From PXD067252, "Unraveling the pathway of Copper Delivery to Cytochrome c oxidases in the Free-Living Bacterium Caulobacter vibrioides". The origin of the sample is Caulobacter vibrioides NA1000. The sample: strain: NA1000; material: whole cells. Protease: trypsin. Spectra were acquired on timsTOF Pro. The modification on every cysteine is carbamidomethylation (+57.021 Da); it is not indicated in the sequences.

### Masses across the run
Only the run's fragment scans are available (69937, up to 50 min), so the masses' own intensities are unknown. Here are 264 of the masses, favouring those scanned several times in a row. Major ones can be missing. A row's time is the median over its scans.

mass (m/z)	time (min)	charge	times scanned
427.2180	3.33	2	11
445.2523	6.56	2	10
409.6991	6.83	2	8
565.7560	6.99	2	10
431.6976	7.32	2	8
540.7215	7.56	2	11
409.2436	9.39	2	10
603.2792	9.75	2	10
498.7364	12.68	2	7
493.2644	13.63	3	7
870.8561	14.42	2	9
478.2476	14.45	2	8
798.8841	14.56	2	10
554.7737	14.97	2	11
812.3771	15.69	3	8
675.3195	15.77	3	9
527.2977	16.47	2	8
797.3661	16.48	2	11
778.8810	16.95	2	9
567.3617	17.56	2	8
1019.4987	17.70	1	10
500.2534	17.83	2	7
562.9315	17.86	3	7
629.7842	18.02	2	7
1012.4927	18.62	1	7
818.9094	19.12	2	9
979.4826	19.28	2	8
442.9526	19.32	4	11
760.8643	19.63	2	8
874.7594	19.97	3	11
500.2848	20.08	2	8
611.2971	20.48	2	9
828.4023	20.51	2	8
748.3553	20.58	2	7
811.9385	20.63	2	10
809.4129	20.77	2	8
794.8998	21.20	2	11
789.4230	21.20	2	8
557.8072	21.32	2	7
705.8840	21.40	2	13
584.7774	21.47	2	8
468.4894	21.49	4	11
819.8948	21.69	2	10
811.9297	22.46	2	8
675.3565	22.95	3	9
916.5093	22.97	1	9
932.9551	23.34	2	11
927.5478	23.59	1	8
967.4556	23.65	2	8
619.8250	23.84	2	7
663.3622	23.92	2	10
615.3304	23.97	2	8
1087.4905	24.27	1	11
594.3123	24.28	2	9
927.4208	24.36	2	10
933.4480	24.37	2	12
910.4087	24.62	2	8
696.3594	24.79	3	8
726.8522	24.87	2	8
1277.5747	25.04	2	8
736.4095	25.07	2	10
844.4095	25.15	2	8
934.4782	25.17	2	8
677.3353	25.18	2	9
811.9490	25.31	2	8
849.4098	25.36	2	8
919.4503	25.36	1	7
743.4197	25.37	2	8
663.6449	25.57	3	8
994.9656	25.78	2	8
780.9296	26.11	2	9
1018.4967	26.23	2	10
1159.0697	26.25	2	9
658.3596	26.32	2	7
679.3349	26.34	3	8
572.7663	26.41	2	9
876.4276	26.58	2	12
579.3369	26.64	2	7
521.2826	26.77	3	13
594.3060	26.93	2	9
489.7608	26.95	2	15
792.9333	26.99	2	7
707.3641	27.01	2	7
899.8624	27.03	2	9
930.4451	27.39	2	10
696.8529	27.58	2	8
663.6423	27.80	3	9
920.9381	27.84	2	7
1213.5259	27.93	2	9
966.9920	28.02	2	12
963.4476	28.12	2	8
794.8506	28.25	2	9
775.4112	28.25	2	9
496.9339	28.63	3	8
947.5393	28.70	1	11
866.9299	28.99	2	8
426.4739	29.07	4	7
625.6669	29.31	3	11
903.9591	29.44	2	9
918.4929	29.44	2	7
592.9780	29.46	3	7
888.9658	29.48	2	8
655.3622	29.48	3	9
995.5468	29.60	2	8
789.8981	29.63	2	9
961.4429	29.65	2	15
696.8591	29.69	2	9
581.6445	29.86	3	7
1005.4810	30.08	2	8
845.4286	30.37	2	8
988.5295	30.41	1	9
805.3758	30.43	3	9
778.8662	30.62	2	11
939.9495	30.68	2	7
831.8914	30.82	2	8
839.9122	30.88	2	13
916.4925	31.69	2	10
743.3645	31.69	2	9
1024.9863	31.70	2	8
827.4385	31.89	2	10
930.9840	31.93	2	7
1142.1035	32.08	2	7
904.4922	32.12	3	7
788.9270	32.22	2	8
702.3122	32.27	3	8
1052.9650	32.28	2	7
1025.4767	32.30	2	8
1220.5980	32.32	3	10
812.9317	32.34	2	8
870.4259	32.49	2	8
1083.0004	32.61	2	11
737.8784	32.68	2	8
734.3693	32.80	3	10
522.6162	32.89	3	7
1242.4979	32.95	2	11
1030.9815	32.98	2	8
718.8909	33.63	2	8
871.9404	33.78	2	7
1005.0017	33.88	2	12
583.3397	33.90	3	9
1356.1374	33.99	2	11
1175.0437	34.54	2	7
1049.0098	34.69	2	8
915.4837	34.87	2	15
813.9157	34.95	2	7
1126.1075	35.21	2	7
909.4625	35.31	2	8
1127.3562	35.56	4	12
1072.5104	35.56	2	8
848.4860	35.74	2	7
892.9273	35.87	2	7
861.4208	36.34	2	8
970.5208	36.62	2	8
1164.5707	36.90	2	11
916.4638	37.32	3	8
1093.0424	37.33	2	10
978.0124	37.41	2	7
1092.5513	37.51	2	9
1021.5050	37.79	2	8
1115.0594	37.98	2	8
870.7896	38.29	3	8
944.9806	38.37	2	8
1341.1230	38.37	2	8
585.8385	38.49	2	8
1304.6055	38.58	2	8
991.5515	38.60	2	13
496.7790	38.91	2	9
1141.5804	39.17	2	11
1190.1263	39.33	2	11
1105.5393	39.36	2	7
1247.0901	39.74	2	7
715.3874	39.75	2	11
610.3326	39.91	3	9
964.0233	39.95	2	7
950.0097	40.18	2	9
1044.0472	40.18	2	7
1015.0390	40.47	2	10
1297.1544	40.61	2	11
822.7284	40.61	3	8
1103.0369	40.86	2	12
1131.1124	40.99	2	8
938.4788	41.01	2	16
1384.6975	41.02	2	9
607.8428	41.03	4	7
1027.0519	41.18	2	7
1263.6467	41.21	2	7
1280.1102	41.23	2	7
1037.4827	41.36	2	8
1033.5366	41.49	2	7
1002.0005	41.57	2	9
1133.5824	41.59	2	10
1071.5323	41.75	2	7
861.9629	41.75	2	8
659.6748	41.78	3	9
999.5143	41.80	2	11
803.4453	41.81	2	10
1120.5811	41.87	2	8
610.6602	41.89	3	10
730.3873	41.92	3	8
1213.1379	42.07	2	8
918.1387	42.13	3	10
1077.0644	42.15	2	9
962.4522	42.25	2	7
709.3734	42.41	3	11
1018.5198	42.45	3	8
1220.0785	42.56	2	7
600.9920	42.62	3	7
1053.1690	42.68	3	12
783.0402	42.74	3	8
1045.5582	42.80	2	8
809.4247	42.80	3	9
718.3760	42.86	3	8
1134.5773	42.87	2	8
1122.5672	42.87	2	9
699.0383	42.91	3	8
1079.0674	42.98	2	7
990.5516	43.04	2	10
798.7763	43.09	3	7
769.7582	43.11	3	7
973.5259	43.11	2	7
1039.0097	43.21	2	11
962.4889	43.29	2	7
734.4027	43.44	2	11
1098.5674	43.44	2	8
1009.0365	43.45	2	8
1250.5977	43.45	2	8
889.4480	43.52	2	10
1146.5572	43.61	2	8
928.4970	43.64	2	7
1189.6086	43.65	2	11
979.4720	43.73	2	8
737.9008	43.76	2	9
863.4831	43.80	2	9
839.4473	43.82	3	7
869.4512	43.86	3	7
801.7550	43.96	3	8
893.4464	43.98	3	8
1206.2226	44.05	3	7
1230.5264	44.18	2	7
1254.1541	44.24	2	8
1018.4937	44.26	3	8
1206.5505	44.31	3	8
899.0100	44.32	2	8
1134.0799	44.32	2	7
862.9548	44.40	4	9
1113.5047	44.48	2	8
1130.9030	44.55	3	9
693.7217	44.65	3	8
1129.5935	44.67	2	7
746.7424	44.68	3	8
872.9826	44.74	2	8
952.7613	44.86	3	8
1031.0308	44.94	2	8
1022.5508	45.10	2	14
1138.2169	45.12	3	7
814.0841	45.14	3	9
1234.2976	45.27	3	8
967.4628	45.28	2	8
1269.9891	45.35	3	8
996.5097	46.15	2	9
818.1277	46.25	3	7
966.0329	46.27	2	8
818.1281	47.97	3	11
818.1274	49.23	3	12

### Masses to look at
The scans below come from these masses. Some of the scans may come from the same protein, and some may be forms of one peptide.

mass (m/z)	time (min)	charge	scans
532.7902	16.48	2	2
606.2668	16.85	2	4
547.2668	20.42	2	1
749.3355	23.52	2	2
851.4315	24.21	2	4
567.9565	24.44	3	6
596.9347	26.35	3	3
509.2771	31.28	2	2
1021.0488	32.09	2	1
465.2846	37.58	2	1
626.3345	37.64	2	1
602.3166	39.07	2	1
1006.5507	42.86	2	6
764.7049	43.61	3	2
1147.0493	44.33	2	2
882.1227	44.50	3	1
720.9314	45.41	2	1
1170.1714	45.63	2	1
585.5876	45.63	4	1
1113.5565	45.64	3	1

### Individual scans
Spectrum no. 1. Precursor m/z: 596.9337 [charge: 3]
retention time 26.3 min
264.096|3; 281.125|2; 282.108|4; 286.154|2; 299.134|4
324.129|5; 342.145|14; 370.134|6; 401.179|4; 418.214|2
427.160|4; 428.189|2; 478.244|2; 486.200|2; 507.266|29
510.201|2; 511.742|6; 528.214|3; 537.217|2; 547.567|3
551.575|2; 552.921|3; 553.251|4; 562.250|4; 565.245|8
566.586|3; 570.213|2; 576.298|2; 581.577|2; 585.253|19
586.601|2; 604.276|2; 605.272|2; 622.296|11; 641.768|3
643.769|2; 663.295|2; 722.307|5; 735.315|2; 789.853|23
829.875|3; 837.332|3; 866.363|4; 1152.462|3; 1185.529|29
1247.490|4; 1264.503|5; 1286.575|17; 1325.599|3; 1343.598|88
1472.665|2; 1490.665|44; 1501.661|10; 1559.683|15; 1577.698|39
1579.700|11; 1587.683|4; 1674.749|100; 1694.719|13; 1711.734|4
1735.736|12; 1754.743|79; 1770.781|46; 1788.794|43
Best hit: no reliable match

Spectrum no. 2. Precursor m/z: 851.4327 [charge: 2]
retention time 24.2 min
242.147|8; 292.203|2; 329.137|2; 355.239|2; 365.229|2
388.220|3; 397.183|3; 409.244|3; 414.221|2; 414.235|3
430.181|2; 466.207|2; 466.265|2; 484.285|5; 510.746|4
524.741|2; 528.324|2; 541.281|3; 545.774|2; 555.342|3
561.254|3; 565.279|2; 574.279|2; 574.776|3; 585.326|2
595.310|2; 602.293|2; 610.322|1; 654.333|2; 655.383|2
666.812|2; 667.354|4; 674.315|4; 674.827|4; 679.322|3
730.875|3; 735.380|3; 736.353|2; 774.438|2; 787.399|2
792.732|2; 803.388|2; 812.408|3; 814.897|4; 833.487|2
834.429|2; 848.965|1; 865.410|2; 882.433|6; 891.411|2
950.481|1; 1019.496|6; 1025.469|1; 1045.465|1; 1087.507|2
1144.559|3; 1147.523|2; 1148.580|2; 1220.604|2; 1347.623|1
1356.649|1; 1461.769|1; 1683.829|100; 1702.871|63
Best hit: QLLEAGAHFGHQTHR [0.99]
Peak annotations: [(242.147, "b2+"), (355.239, "b3+"), (466.265, "b4-H2O+"), (484.285, "b4+"), (541.281, "y4+"), (545.774, "y9++"), (565.279, "y10-H2O++"), (574.279, "y10++"), (595.310, "b6-NH3+"), (674.315, "y12++"), (787.399, "y14++"), (865.410, "y7-NH3+"), (882.433, "y7+"), (950.481, "b9-NH3+"), (1019.496, "y8+"), (1144.559, "b11-NH3+"), (1347.623, "y12+")]

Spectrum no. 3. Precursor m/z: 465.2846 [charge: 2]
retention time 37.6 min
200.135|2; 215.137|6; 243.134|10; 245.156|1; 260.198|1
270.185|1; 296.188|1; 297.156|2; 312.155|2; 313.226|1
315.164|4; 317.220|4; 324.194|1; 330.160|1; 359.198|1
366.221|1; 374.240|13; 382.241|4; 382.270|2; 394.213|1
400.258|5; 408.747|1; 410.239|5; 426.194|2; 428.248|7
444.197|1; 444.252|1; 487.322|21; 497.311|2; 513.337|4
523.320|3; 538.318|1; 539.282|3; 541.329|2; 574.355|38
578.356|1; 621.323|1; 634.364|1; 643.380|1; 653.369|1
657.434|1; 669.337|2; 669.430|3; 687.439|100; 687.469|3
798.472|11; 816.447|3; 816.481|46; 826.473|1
Best hit: LELSLGGIK [0.99]
Peak annotations: [(215.137, "a2+"), (243.134, "b2+"), (260.198, "y2+"), (315.164, "internal-SLGG"), (317.220, "y3+"), (374.240, "y4+"), (408.747, "y8++"), (487.322, "y5+"), (538.318, "b5-H2O+"), (574.355, "y6+"), (669.430, "y7-H2O+"), (687.439, "y7+"), (798.472, "y8-H2O+"), (816.481, "y8+")]

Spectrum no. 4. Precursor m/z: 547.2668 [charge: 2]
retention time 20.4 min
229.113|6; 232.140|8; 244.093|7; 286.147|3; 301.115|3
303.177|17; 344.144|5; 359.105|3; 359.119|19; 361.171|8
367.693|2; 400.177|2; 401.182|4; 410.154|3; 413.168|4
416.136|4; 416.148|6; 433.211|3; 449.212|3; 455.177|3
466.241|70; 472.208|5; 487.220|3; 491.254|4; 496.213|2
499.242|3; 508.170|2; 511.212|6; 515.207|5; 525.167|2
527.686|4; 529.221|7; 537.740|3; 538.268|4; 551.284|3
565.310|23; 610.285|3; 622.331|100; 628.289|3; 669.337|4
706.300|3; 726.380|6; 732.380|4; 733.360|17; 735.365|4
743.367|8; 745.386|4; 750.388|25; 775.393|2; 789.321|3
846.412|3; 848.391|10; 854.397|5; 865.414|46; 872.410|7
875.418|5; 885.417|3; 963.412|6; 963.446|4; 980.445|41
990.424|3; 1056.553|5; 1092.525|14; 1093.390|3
Best hit: LDDQGVYAGR [0.99]
Peak annotations: [(232.140, "y2+"), (244.093, "internal-DQ"), (286.147, "y3-NH3+"), (301.115, "internal-DQG"), (303.177, "y3+"), (344.144, "b3+"), (359.119, "internal-DDQ"), (433.211, "y8++"), (449.212, "y4-NH3+"), (455.177, "b4-NH3+"), (466.241, "y4+"), (472.208, "b4+"), (511.212, "b5-H2O+"), (529.221, "b5+"), (538.268, "parent-H2O++"), (565.310, "y5+"), (610.285, "b6-H2O+"), (622.331, "y6+"), (628.289, "b6+"), (733.360, "y7-NH3+"), (750.388, "y7+"), (848.391, "y8-NH3+"), (865.414, "y8+"), (963.412, "y9-NH3+"), (980.445, "y9+")]

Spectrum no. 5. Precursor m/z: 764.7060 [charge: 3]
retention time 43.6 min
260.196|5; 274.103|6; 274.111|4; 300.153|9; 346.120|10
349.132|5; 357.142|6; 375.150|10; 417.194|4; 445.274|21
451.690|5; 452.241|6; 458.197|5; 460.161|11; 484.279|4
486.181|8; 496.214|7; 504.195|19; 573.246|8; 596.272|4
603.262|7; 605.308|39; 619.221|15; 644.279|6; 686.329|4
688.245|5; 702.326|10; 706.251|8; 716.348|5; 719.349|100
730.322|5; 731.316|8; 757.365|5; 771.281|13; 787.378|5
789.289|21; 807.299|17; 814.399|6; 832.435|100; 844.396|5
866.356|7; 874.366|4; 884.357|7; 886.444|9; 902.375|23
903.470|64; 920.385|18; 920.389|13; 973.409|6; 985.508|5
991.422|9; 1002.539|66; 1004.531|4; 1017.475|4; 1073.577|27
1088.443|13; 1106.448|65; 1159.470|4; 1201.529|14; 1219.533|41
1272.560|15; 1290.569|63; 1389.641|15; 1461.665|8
Best hit: SGETEDSTIADLAVALNCGQIK [0.99]
Peak annotations: [(260.196, "y2+"), (274.103, "b3+"), (300.153, "internal-IAD"), (346.120, "internal-CGQ"), (357.142, "b4-H2O+"), (375.150, "b4+"), (445.274, "y4+"), (452.241, "y8++"), (460.161, "internal-NCGQ"), (486.181, "b5-H2O+"), (504.195, "b5+"), (605.308, "y5+"), (619.221, "b6+"), (688.245, "b7-H2O+"), (702.326, "y6-NH3+"), (706.251, "b7+"), (719.349, "y6+"), (789.289, "b8-H2O+"), (807.299, "b8+"), (832.435, "y7+"), (886.444, "y8-NH3+"), (902.375, "b9-H2O+"), (903.470, "y8+"), (920.385, "b9+"), (973.409, "b10-H2O+"), (985.508, "y9-NH3+"), (991.422, "b10+"), (1002.539, "y9+"), (1073.577, "y10+"), (1088.443, "b11-H2O+"), (1106.448, "b11+"), (1201.529, "b12-H2O+"), (1219.533, "b12+"), (1272.560, "b13-H2O+"), (1290.569, "b13+"), (1389.641, "b14+")]

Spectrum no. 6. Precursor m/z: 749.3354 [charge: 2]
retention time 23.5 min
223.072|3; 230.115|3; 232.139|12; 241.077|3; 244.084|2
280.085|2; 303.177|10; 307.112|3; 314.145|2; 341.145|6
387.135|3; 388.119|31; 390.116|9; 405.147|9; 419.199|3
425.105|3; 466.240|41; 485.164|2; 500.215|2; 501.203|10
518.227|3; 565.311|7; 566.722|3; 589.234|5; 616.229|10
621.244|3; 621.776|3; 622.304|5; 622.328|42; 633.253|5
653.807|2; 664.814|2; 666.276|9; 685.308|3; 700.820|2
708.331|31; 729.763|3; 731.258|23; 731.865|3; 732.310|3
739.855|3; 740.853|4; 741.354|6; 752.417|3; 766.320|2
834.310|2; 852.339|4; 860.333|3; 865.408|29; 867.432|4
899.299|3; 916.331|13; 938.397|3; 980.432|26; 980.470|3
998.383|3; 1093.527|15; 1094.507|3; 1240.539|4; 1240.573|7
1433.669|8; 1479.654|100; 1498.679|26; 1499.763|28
Compared with scan 4, this peptide measures about 404.14 Da heavier. Recurring here: that scan's y2+, y3+, y4+, y5+, y6+, y8+ and y9+.
Best hit: QEM(ox)LDDQGVYAGR [0.99]
Peak annotations: [(230.115, "a2+"), (232.139, "y2+"), (241.077, "b2-NH3+"), (303.177, "y3+"), (341.145, "b3-CH4SO+"), (387.135, "b3-H2O+"), (388.119, "b3-NH3+"), (405.147, "b3+"), (466.240, "y4+"), (500.215, "b4-H2O+"), (501.203, "b4-NH3+"), (518.227, "b4+"), (565.311, "y5+"), (616.229, "b5-NH3+"), (622.328, "y6+"), (633.253, "b5+"), (685.308, "y12++"), (731.258, "b6-NH3+"), (865.408, "y8+"), (916.331, "b8-NH3+"), (980.432, "y9+"), (1093.527, "y10+"), (1240.573, "y11+")]

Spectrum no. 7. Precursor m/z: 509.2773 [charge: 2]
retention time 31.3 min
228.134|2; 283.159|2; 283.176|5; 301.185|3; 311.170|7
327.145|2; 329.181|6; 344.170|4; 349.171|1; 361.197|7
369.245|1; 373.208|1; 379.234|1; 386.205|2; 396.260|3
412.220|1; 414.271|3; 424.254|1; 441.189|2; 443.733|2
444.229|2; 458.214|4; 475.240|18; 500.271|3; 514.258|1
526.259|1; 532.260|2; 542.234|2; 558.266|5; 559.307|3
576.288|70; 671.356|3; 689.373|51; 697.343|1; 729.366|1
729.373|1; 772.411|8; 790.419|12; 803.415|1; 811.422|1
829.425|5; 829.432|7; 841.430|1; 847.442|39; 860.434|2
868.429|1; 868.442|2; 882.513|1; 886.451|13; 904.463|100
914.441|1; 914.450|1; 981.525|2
Best hit: LGGTLTNWR [0.99]
Peak annotations: [(228.134, "b3+"), (301.185, "a4+"), (311.170, "b4-H2O+"), (329.181, "b4+"), (344.170, "y2-NH3+"), (361.197, "y2+"), (373.208, "internal-GTLT"), (424.254, "b5-H2O+"), (443.733, "y8-H2O++"), (458.214, "y3-NH3+"), (475.240, "y3+"), (500.271, "parent-H2O++"), (576.288, "y4+"), (671.356, "y5-H2O+"), (689.373, "y5+"), (772.411, "y6-H2O+"), (790.419, "y6+"), (829.432, "y7-H2O+"), (847.442, "y7+"), (886.451, "y8-H2O+"), (904.463, "y8+")]

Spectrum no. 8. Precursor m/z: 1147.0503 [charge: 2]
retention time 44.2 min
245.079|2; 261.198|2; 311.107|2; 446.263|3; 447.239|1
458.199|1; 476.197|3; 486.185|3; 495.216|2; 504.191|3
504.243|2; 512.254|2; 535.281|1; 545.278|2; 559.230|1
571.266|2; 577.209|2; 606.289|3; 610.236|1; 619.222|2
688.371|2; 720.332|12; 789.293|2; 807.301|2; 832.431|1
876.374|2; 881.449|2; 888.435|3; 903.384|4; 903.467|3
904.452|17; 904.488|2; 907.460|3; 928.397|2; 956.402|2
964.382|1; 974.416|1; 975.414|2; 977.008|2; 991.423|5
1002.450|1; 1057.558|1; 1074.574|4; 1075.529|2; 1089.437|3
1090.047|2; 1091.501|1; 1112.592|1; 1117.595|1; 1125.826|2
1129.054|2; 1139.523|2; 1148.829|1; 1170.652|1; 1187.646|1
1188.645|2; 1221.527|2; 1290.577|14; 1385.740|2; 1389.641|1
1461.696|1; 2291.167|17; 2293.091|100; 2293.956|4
Compared with scan 5, this peptide measures about 0.99 Da heavier. Recurring here: scan 5's b5+, b6+, b8+, b10+, b13+ and b14+. Shifted by that mass: scan 5's y4+ to 446.263, y5+ to 606.289, y6+ to 720.332, y8+ to 904.452, y10+ to 1074.574.
Best hit: SGETEDSTIADLAVALNCGQ(deam)IK [0.50]
Peak annotations: [(446.263, "y4+"), (476.197, "a5+"), (486.185, "b5-H2O+"), (504.191, "b5+"), (606.289, "y5+"), (619.222, "b6+"), (720.332, "y6+"), (789.293, "b8-H2O+"), (807.301, "b8+"), (904.452, "y8+"), (991.423, "b10+"), (1074.574, "y10+"), (1187.646, "y11+"), (1188.645, "y11+ M+1"), (1290.577, "b13+"), (1389.641, "b14+"), (2293.091, "parent+")]

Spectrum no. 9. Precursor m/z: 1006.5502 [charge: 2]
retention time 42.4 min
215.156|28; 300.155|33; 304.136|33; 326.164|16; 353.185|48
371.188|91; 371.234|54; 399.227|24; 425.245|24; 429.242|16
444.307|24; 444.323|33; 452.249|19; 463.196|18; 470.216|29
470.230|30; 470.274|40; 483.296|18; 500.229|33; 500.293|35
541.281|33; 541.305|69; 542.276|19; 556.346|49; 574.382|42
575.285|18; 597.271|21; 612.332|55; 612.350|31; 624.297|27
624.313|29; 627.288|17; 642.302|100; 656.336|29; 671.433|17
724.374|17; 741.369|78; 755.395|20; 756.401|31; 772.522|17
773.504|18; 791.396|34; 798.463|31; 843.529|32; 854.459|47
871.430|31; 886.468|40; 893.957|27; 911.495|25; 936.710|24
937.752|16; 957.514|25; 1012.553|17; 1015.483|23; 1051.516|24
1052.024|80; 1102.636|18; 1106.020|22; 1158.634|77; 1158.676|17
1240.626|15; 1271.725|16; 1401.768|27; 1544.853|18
Best hit: VVEAAAAELGEEATVQALIK [0.99]
Peak annotations: [(300.155, "internal-VEA"), (399.227, "b4+"), (444.323, "y4+"), (452.249, "b5-H2O+"), (541.305, "b6+"), (612.332, "b7+"), (671.433, "y6+"), (741.369, "b8+"), (843.529, "y8+"), (854.459, "b9+"), (911.495, "b10+"), (1158.634, "y11+"), (1240.626, "b13+"), (1271.725, "y12+")]

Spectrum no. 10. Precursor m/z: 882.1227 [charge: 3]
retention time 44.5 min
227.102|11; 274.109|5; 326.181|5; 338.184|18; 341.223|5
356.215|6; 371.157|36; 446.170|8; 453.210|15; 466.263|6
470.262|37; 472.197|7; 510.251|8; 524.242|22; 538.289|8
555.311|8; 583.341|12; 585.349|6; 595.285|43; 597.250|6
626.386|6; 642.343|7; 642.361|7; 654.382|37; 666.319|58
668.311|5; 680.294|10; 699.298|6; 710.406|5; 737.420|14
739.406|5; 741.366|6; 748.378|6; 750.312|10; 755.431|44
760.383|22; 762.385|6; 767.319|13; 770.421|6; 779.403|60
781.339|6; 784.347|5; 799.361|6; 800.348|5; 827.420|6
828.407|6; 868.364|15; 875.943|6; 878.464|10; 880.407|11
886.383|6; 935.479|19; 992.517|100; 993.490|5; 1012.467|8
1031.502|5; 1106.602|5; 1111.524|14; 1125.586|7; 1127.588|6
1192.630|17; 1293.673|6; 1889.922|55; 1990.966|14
Best hit: VQIEIATPTGDPETSIGGVLAAADYR [0.99]
Peak annotations: [(227.102, "internal-PE"), (338.184, "y2+"), (341.223, "b3+"), (356.215, "internal-IEI"), (371.157, "internal-PTGD"), (453.210, "y3+"), (470.262, "b4+"), (524.242, "y4+"), (583.341, "b5+"), (595.285, "y5+"), (597.250, "internal-PTGDPE"), (626.386, "a6+"), (654.382, "b6+"), (666.319, "y6+"), (737.420, "b7-H2O+"), (755.431, "b7+"), (760.383, "y15++"), (762.385, "y7-NH3+"), (779.403, "y7+"), (878.464, "y8+"), (935.479, "y9+"), (992.517, "y10+"), (1031.502, "y21++"), (1125.586, "b11+"), (1192.630, "y12+"), (1293.673, "y13+"), (1889.922, "y19+"), (1990.966, "y20+")]

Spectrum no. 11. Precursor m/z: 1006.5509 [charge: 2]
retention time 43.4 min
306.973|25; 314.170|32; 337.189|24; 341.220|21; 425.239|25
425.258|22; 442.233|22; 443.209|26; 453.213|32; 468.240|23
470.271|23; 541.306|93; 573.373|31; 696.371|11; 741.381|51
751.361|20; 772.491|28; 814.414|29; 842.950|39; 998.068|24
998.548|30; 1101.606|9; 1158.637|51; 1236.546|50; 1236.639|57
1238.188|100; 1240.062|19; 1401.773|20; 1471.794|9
The same precursor as scan 9. The peaks in common include scan 9's b6+, b8+ and y11+.
Best hit: VVEAAAAELGEEATVQALIK [0.90]
Peak annotations: [(314.170, "internal-AEL"), (541.306, "b6+"), (741.381, "b8+"), (772.491, "y7+"), (842.950, "y17++"), (1101.606, "y10+"), (1158.637, "y11+"), (1471.794, "y14+")]

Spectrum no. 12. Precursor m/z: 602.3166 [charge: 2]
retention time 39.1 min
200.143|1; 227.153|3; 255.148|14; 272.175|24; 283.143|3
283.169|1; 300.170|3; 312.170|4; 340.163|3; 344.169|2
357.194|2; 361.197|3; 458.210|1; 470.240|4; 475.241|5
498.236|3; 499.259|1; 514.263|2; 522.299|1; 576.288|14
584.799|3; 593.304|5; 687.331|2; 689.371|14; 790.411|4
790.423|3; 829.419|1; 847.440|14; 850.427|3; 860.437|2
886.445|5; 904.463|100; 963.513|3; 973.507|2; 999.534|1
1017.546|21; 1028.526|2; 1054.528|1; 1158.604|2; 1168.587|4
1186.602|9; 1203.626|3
Compared with scan 7, the neutral mass is about 186.08 Da heavier. Recurring here: scan 7's y2+, y3+, y4+, y5+, y6+, y7+ and y8+.
Best hit: WLGGTLTNWR [0.99]
Peak annotations: [(272.175, "a2+"), (300.170, "b2+"), (344.169, "y2-NH3+"), (357.194, "b3+"), (361.197, "y2+"), (458.210, "y3-NH3+"), (475.241, "y3+"), (576.288, "y4+"), (689.371, "y5+"), (790.423, "y6+"), (847.440, "y7+"), (886.445, "y8-H2O+"), (904.463, "y8+"), (999.534, "y9-H2O+"), (1017.546, "y9+"), (1203.626, "parent+")]

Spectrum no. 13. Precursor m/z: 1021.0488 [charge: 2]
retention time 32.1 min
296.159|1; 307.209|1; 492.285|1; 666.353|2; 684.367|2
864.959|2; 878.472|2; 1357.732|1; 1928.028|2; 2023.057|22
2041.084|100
Best hit: QALADGKPVAGICAGTTALAR [0.60]
Peak annotations: [(296.159, "b3-NH3+"), (666.353, "b7-H2O+"), (684.367, "b7+"), (864.959, "y18++"), (1357.732, "y14+"), (2041.084, "parent+")]

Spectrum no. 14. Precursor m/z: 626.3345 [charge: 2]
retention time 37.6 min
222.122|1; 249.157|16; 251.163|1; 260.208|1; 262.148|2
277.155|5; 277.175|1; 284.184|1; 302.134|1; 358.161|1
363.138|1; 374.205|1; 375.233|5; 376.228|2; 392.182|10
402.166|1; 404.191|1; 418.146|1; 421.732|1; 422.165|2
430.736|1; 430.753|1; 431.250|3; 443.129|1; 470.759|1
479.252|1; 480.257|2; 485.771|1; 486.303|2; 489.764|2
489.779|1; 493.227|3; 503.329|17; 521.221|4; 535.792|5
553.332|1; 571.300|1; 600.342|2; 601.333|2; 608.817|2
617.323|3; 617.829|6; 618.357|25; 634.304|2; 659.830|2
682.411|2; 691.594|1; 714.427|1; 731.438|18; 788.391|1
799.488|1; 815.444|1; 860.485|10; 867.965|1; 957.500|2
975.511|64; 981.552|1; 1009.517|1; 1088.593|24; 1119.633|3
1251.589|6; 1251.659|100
Best hit: unknown

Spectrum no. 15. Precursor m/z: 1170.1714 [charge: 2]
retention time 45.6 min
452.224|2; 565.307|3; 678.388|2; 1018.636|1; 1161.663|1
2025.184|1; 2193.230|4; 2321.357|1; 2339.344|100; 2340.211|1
Best hit: SNIHIIDLSQSIPLLHQALVK [0.90]
Peak annotations: [(452.224, "b4+"), (565.307, "b5+"), (678.388, "b6+"), (1018.636, "y9+"), (1161.663, "parent-NH3++"), (2025.184, "y18+"), (2193.230, "b20+"), (2339.344, "parent+")]

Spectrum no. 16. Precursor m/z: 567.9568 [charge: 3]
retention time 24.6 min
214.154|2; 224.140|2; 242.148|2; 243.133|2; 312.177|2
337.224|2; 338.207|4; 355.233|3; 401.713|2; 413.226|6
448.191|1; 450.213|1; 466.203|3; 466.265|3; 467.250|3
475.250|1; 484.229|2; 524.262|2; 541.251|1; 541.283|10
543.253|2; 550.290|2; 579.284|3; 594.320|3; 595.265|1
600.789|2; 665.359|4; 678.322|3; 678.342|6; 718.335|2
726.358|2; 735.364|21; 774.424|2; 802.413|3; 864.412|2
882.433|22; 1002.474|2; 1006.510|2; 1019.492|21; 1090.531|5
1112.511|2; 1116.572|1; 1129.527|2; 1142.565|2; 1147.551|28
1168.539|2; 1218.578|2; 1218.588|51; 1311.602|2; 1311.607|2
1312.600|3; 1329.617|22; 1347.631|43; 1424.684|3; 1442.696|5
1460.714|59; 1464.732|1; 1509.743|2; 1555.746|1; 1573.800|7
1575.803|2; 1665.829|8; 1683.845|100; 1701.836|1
The same neutral mass as scan 2, at another charge and at about the same time. Recurring here: that scan's b2+, b3+, y4+, y7+, y8+ and y12+.
Best hit: QLLEAGAHFGHQTHR [0.99]
Peak annotations: [(214.154, "a2+"), (224.140, "b2-H2O+"), (242.148, "b2+"), (243.133, "internal-LE"), (312.177, "y2+"), (337.224, "b3-H2O+"), (338.207, "b3-NH3+"), (355.233, "b3+"), (401.713, "b8-H2O++"), (413.226, "y3+"), (466.265, "b4-H2O+"), (467.250, "b4-NH3+"), (475.250, "b9-H2O++"), (524.262, "y4-NH3+"), (541.283, "y4+"), (594.320, "b6-H2O+"), (600.789, "y11-H2O++"), (665.359, "b7-H2O+"), (678.342, "y5+"), (718.335, "y6-NH3+"), (735.364, "y6+"), (802.413, "b8-H2O+"), (882.433, "y7+"), (1002.474, "y8-NH3+"), (1006.510, "b10-H2O+"), (1019.492, "y8+"), (1090.531, "y9+"), (1147.551, "y10+"), (1218.588, "y11+"), (1329.617, "y12-H2O+"), (1347.631, "y12+"), (1442.696, "y13-H2O+"), (1460.714, "y13+"), (1509.743, "b14-H2O+"), (1573.800, "y14+")]

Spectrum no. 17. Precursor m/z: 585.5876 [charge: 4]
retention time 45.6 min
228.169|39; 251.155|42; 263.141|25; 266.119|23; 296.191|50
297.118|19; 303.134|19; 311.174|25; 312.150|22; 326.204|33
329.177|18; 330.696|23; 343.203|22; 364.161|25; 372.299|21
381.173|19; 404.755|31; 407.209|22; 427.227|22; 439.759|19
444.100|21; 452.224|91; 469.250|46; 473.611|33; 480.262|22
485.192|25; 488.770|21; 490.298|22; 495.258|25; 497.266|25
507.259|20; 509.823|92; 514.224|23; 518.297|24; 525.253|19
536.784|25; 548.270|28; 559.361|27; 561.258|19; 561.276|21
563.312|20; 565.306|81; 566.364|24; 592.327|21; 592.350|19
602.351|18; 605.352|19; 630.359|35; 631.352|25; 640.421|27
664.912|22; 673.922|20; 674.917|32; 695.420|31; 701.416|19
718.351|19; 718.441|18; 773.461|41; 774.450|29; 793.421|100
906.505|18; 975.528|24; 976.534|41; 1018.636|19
Same neutral mass as scan 15, in a different charge state and at about the same time. Recurring here: that scan's b4+, b5+ and y9+.
Best hit: SNIHIIDLSQSIPLLHQALVK [0.90]
Peak annotations: [(228.169, "y2-H2O+"), (330.696, "b6-H2O++"), (404.755, "y7++"), (452.224, "b4+"), (497.266, "b9++"), (509.823, "y9++"), (565.306, "b5+"), (566.364, "y10++"), (592.350, "y16+++"), (664.912, "y12-H2O++"), (673.922, "y12++"), (695.420, "y6+"), (793.421, "b7+"), (906.505, "b8+"), (975.528, "b9-H2O+"), (1018.636, "y9+")]

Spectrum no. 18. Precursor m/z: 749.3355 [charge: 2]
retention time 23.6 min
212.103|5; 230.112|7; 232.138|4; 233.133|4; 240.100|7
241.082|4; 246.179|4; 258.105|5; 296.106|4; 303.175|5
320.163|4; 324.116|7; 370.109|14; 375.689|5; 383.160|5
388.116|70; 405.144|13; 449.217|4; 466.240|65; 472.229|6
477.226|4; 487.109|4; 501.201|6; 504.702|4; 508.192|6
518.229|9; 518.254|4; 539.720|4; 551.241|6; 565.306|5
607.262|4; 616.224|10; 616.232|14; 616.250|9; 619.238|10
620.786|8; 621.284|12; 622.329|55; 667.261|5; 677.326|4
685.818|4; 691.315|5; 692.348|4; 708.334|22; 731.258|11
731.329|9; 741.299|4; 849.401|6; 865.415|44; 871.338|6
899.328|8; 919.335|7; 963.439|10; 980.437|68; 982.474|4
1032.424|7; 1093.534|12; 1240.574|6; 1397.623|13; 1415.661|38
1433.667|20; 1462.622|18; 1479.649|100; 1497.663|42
The same precursor as scan 6 and at about the same time. Shared peaks include that scan's y3+, y4+, y5+, y6+, y8+, y9+, y10+ and y11+.
Best hit: QEM(ox)LDDQGVYAGR [0.99]
Peak annotations: [(230.112, "a2+"), (232.138, "y2+"), (240.100, "b2-H2O+"), (241.082, "b2-NH3+"), (258.105, "b2+"), (303.175, "y3+"), (388.116, "b3-NH3+"), (405.144, "b3+"), (449.217, "y4-NH3+"), (466.240, "y4+"), (501.201, "b4-NH3+"), (518.229, "b4+"), (565.306, "y5+"), (616.232, "b5-NH3+"), (620.786, "y11++"), (621.284, "y11++ M+1"), (622.329, "y6+"), (731.258, "b6-NH3+"), (865.415, "y8+"), (980.437, "y9+"), (1032.424, "b9+"), (1093.534, "y10+"), (1240.574, "y11+"), (1497.663, "parent+")]

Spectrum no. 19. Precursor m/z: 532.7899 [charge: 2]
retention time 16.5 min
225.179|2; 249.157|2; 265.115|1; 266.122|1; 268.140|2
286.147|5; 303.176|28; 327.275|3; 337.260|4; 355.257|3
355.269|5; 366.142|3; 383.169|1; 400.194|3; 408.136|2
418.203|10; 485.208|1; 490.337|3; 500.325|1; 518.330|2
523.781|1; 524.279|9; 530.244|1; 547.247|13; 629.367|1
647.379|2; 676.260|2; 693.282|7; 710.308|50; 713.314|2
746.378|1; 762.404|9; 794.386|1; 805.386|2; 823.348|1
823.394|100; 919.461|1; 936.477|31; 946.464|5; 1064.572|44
Best hit: none found

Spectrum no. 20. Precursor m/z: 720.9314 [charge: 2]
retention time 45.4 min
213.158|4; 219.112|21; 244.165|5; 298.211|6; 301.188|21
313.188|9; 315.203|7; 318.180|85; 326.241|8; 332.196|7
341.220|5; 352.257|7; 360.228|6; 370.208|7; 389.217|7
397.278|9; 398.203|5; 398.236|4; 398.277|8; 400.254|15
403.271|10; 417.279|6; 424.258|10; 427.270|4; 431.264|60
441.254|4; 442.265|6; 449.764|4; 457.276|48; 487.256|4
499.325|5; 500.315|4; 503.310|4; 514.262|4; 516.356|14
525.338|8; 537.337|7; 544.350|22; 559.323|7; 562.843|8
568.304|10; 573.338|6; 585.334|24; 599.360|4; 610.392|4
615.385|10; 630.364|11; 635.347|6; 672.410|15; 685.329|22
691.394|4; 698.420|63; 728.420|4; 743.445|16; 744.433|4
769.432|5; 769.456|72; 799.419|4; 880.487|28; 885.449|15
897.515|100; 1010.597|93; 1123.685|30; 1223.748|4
Best hit: AFVLLQAIQGVGPK [0.99]
Peak annotations: [(213.158, "internal-VL"), (219.112, "b2+"), (244.165, "y2+"), (301.188, "y3+"), (313.188, "internal-LQA"), (318.180, "b3+"), (326.241, "internal-VLL"), (360.228, "internal-FVL"), (370.208, "internal-AIQG"), (398.236, "internal-IQGV"), (400.254, "y4+"), (403.271, "a4+"), (431.264, "b4+"), (457.276, "y5+"), (516.356, "a5+"), (544.350, "b5+"), (568.304, "y6-NH3+"), (585.334, "y6+"), (672.410, "b6+"), (698.420, "y7+"), (743.445, "b7+"), (769.456, "y8+"), (880.487, "y9-NH3+"), (897.515, "y9+"), (1010.597, "y10+"), (1123.685, "y11+")]

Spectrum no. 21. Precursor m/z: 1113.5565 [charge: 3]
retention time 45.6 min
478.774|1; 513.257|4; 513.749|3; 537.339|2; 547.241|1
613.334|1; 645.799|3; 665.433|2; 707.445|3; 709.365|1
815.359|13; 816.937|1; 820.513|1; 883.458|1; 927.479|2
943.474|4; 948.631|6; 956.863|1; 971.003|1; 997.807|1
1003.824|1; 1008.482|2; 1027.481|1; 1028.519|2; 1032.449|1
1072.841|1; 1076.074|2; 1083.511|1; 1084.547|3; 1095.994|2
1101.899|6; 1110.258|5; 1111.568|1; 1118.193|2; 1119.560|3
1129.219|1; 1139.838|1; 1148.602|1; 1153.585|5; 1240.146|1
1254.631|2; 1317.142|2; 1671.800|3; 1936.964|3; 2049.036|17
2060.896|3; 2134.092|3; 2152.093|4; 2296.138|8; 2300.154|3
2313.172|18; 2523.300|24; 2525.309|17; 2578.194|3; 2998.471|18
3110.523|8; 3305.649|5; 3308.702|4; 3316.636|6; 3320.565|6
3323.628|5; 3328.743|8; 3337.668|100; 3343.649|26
Best hit: KLNIPVVAILDTN(deam)CDPDGITYPIPGNDDAAR [0.55]; or KLNIPVVAILDTNCDPDGITYPIPGNDDAAR picked at isotope +1 [0.10]
Peak annotations for the first candidate: [(513.257, "y10++"), (547.241, "y5+"), (665.433, "b6+"), (815.359, "y8+"), (948.631, "b9+"), (1008.482, "y10-NH3+"), (1076.074, "b20++"), (1148.602, "b21-H2O++"), (1671.800, "y16+"), (1936.964, "b18+"), (2134.092, "b20-NH3+"), (2296.138, "b21-H2O+")]

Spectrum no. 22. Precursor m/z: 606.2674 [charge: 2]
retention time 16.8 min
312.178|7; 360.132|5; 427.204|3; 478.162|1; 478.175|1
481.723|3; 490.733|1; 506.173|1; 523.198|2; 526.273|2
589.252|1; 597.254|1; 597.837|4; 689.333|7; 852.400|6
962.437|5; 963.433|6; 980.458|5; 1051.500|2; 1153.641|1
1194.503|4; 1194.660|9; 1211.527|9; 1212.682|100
Best hit: CAQYYVN(deam)HR [0.99]
Peak annotations: [(312.178, "y2+"), (360.132, "b3+"), (427.204, "y3+"), (490.733, "y7++"), (506.173, "b4-NH3+"), (523.198, "b4+"), (526.273, "y4+"), (689.333, "y5+"), (852.400, "y6+"), (963.433, "y7-NH3+"), (980.458, "y7+"), (1051.500, "y8+"), (1211.527, "parent+")]

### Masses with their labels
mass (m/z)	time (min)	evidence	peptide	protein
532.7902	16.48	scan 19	unknown	-
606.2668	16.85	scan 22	CAQYYVN(deam)HR	rpsB
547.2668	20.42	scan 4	LDDQGVYAGR	eno
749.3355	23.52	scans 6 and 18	QEM(ox)LDDQGVYAGR	eno
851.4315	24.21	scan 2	QLLEAGAHFGHQTHR	rpsB
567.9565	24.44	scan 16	QLLEAGAHFGHQTHR	rpsB
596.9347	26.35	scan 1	unknown	-
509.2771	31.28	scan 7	LGGTLTNWR	rpsB
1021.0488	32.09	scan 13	QALADGKPVAGICAGTTALAR (uncertain)	ThiJ/PfpI family (A0A0H3C9E3), if the peptide is right
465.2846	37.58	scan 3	LELSLGGIK	rpsB
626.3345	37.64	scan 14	unknown	-
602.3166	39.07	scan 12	WLGGTLTNWR	rpsB
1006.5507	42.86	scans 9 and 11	VVEAAAAELGEEATVQALIK	ruvA
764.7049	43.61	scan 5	SGETEDSTIADLAVALNCGQIK	eno
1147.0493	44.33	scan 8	SGETEDSTIADLAVALNCGQ(deam)IK (uncertain)	eno, if the peptide is right
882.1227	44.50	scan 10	VQIEIATPTGDPETSIGGVLAAADYR	ThiJ/PfpI family (A0A0H3C9E3)
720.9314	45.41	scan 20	AFVLLQAIQGVGPK	ruvA
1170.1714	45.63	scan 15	SNIHIIDLSQSIPLLHQALVK	rpsB
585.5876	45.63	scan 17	SNIHIIDLSQSIPLLHQALVK	rpsB
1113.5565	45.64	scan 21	KLNIPVVAILDTN(deam)CDPDGITYPIPGNDDAAR (uncertain)	rpsB, if the peptide is right

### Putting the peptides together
- Scans 2, 3, 7, 12, 15, 16, 17 and 22: 6 peptides of Small ribosomal subunit protein uS2 (rpsB, B8GWS3). These scans cover residues 10-24, 38-58, 89-107 and 145-153 of its 268 residues. Scan 21 may belong here too.
- Scans 4, 5, 6 and 18: 3 peptides of Enolase (eno, B8GW68). These scans cover residues 367-388 and 408-420 of its 426 residues. Scan 8 may belong here too.
- Scans 9, 11 and 20: 2 peptides of Holliday junction branch migration complex subunit RuvA (ruvA, B8H455). These scans cover residues 72-85 and 178-197 of its 205 residues.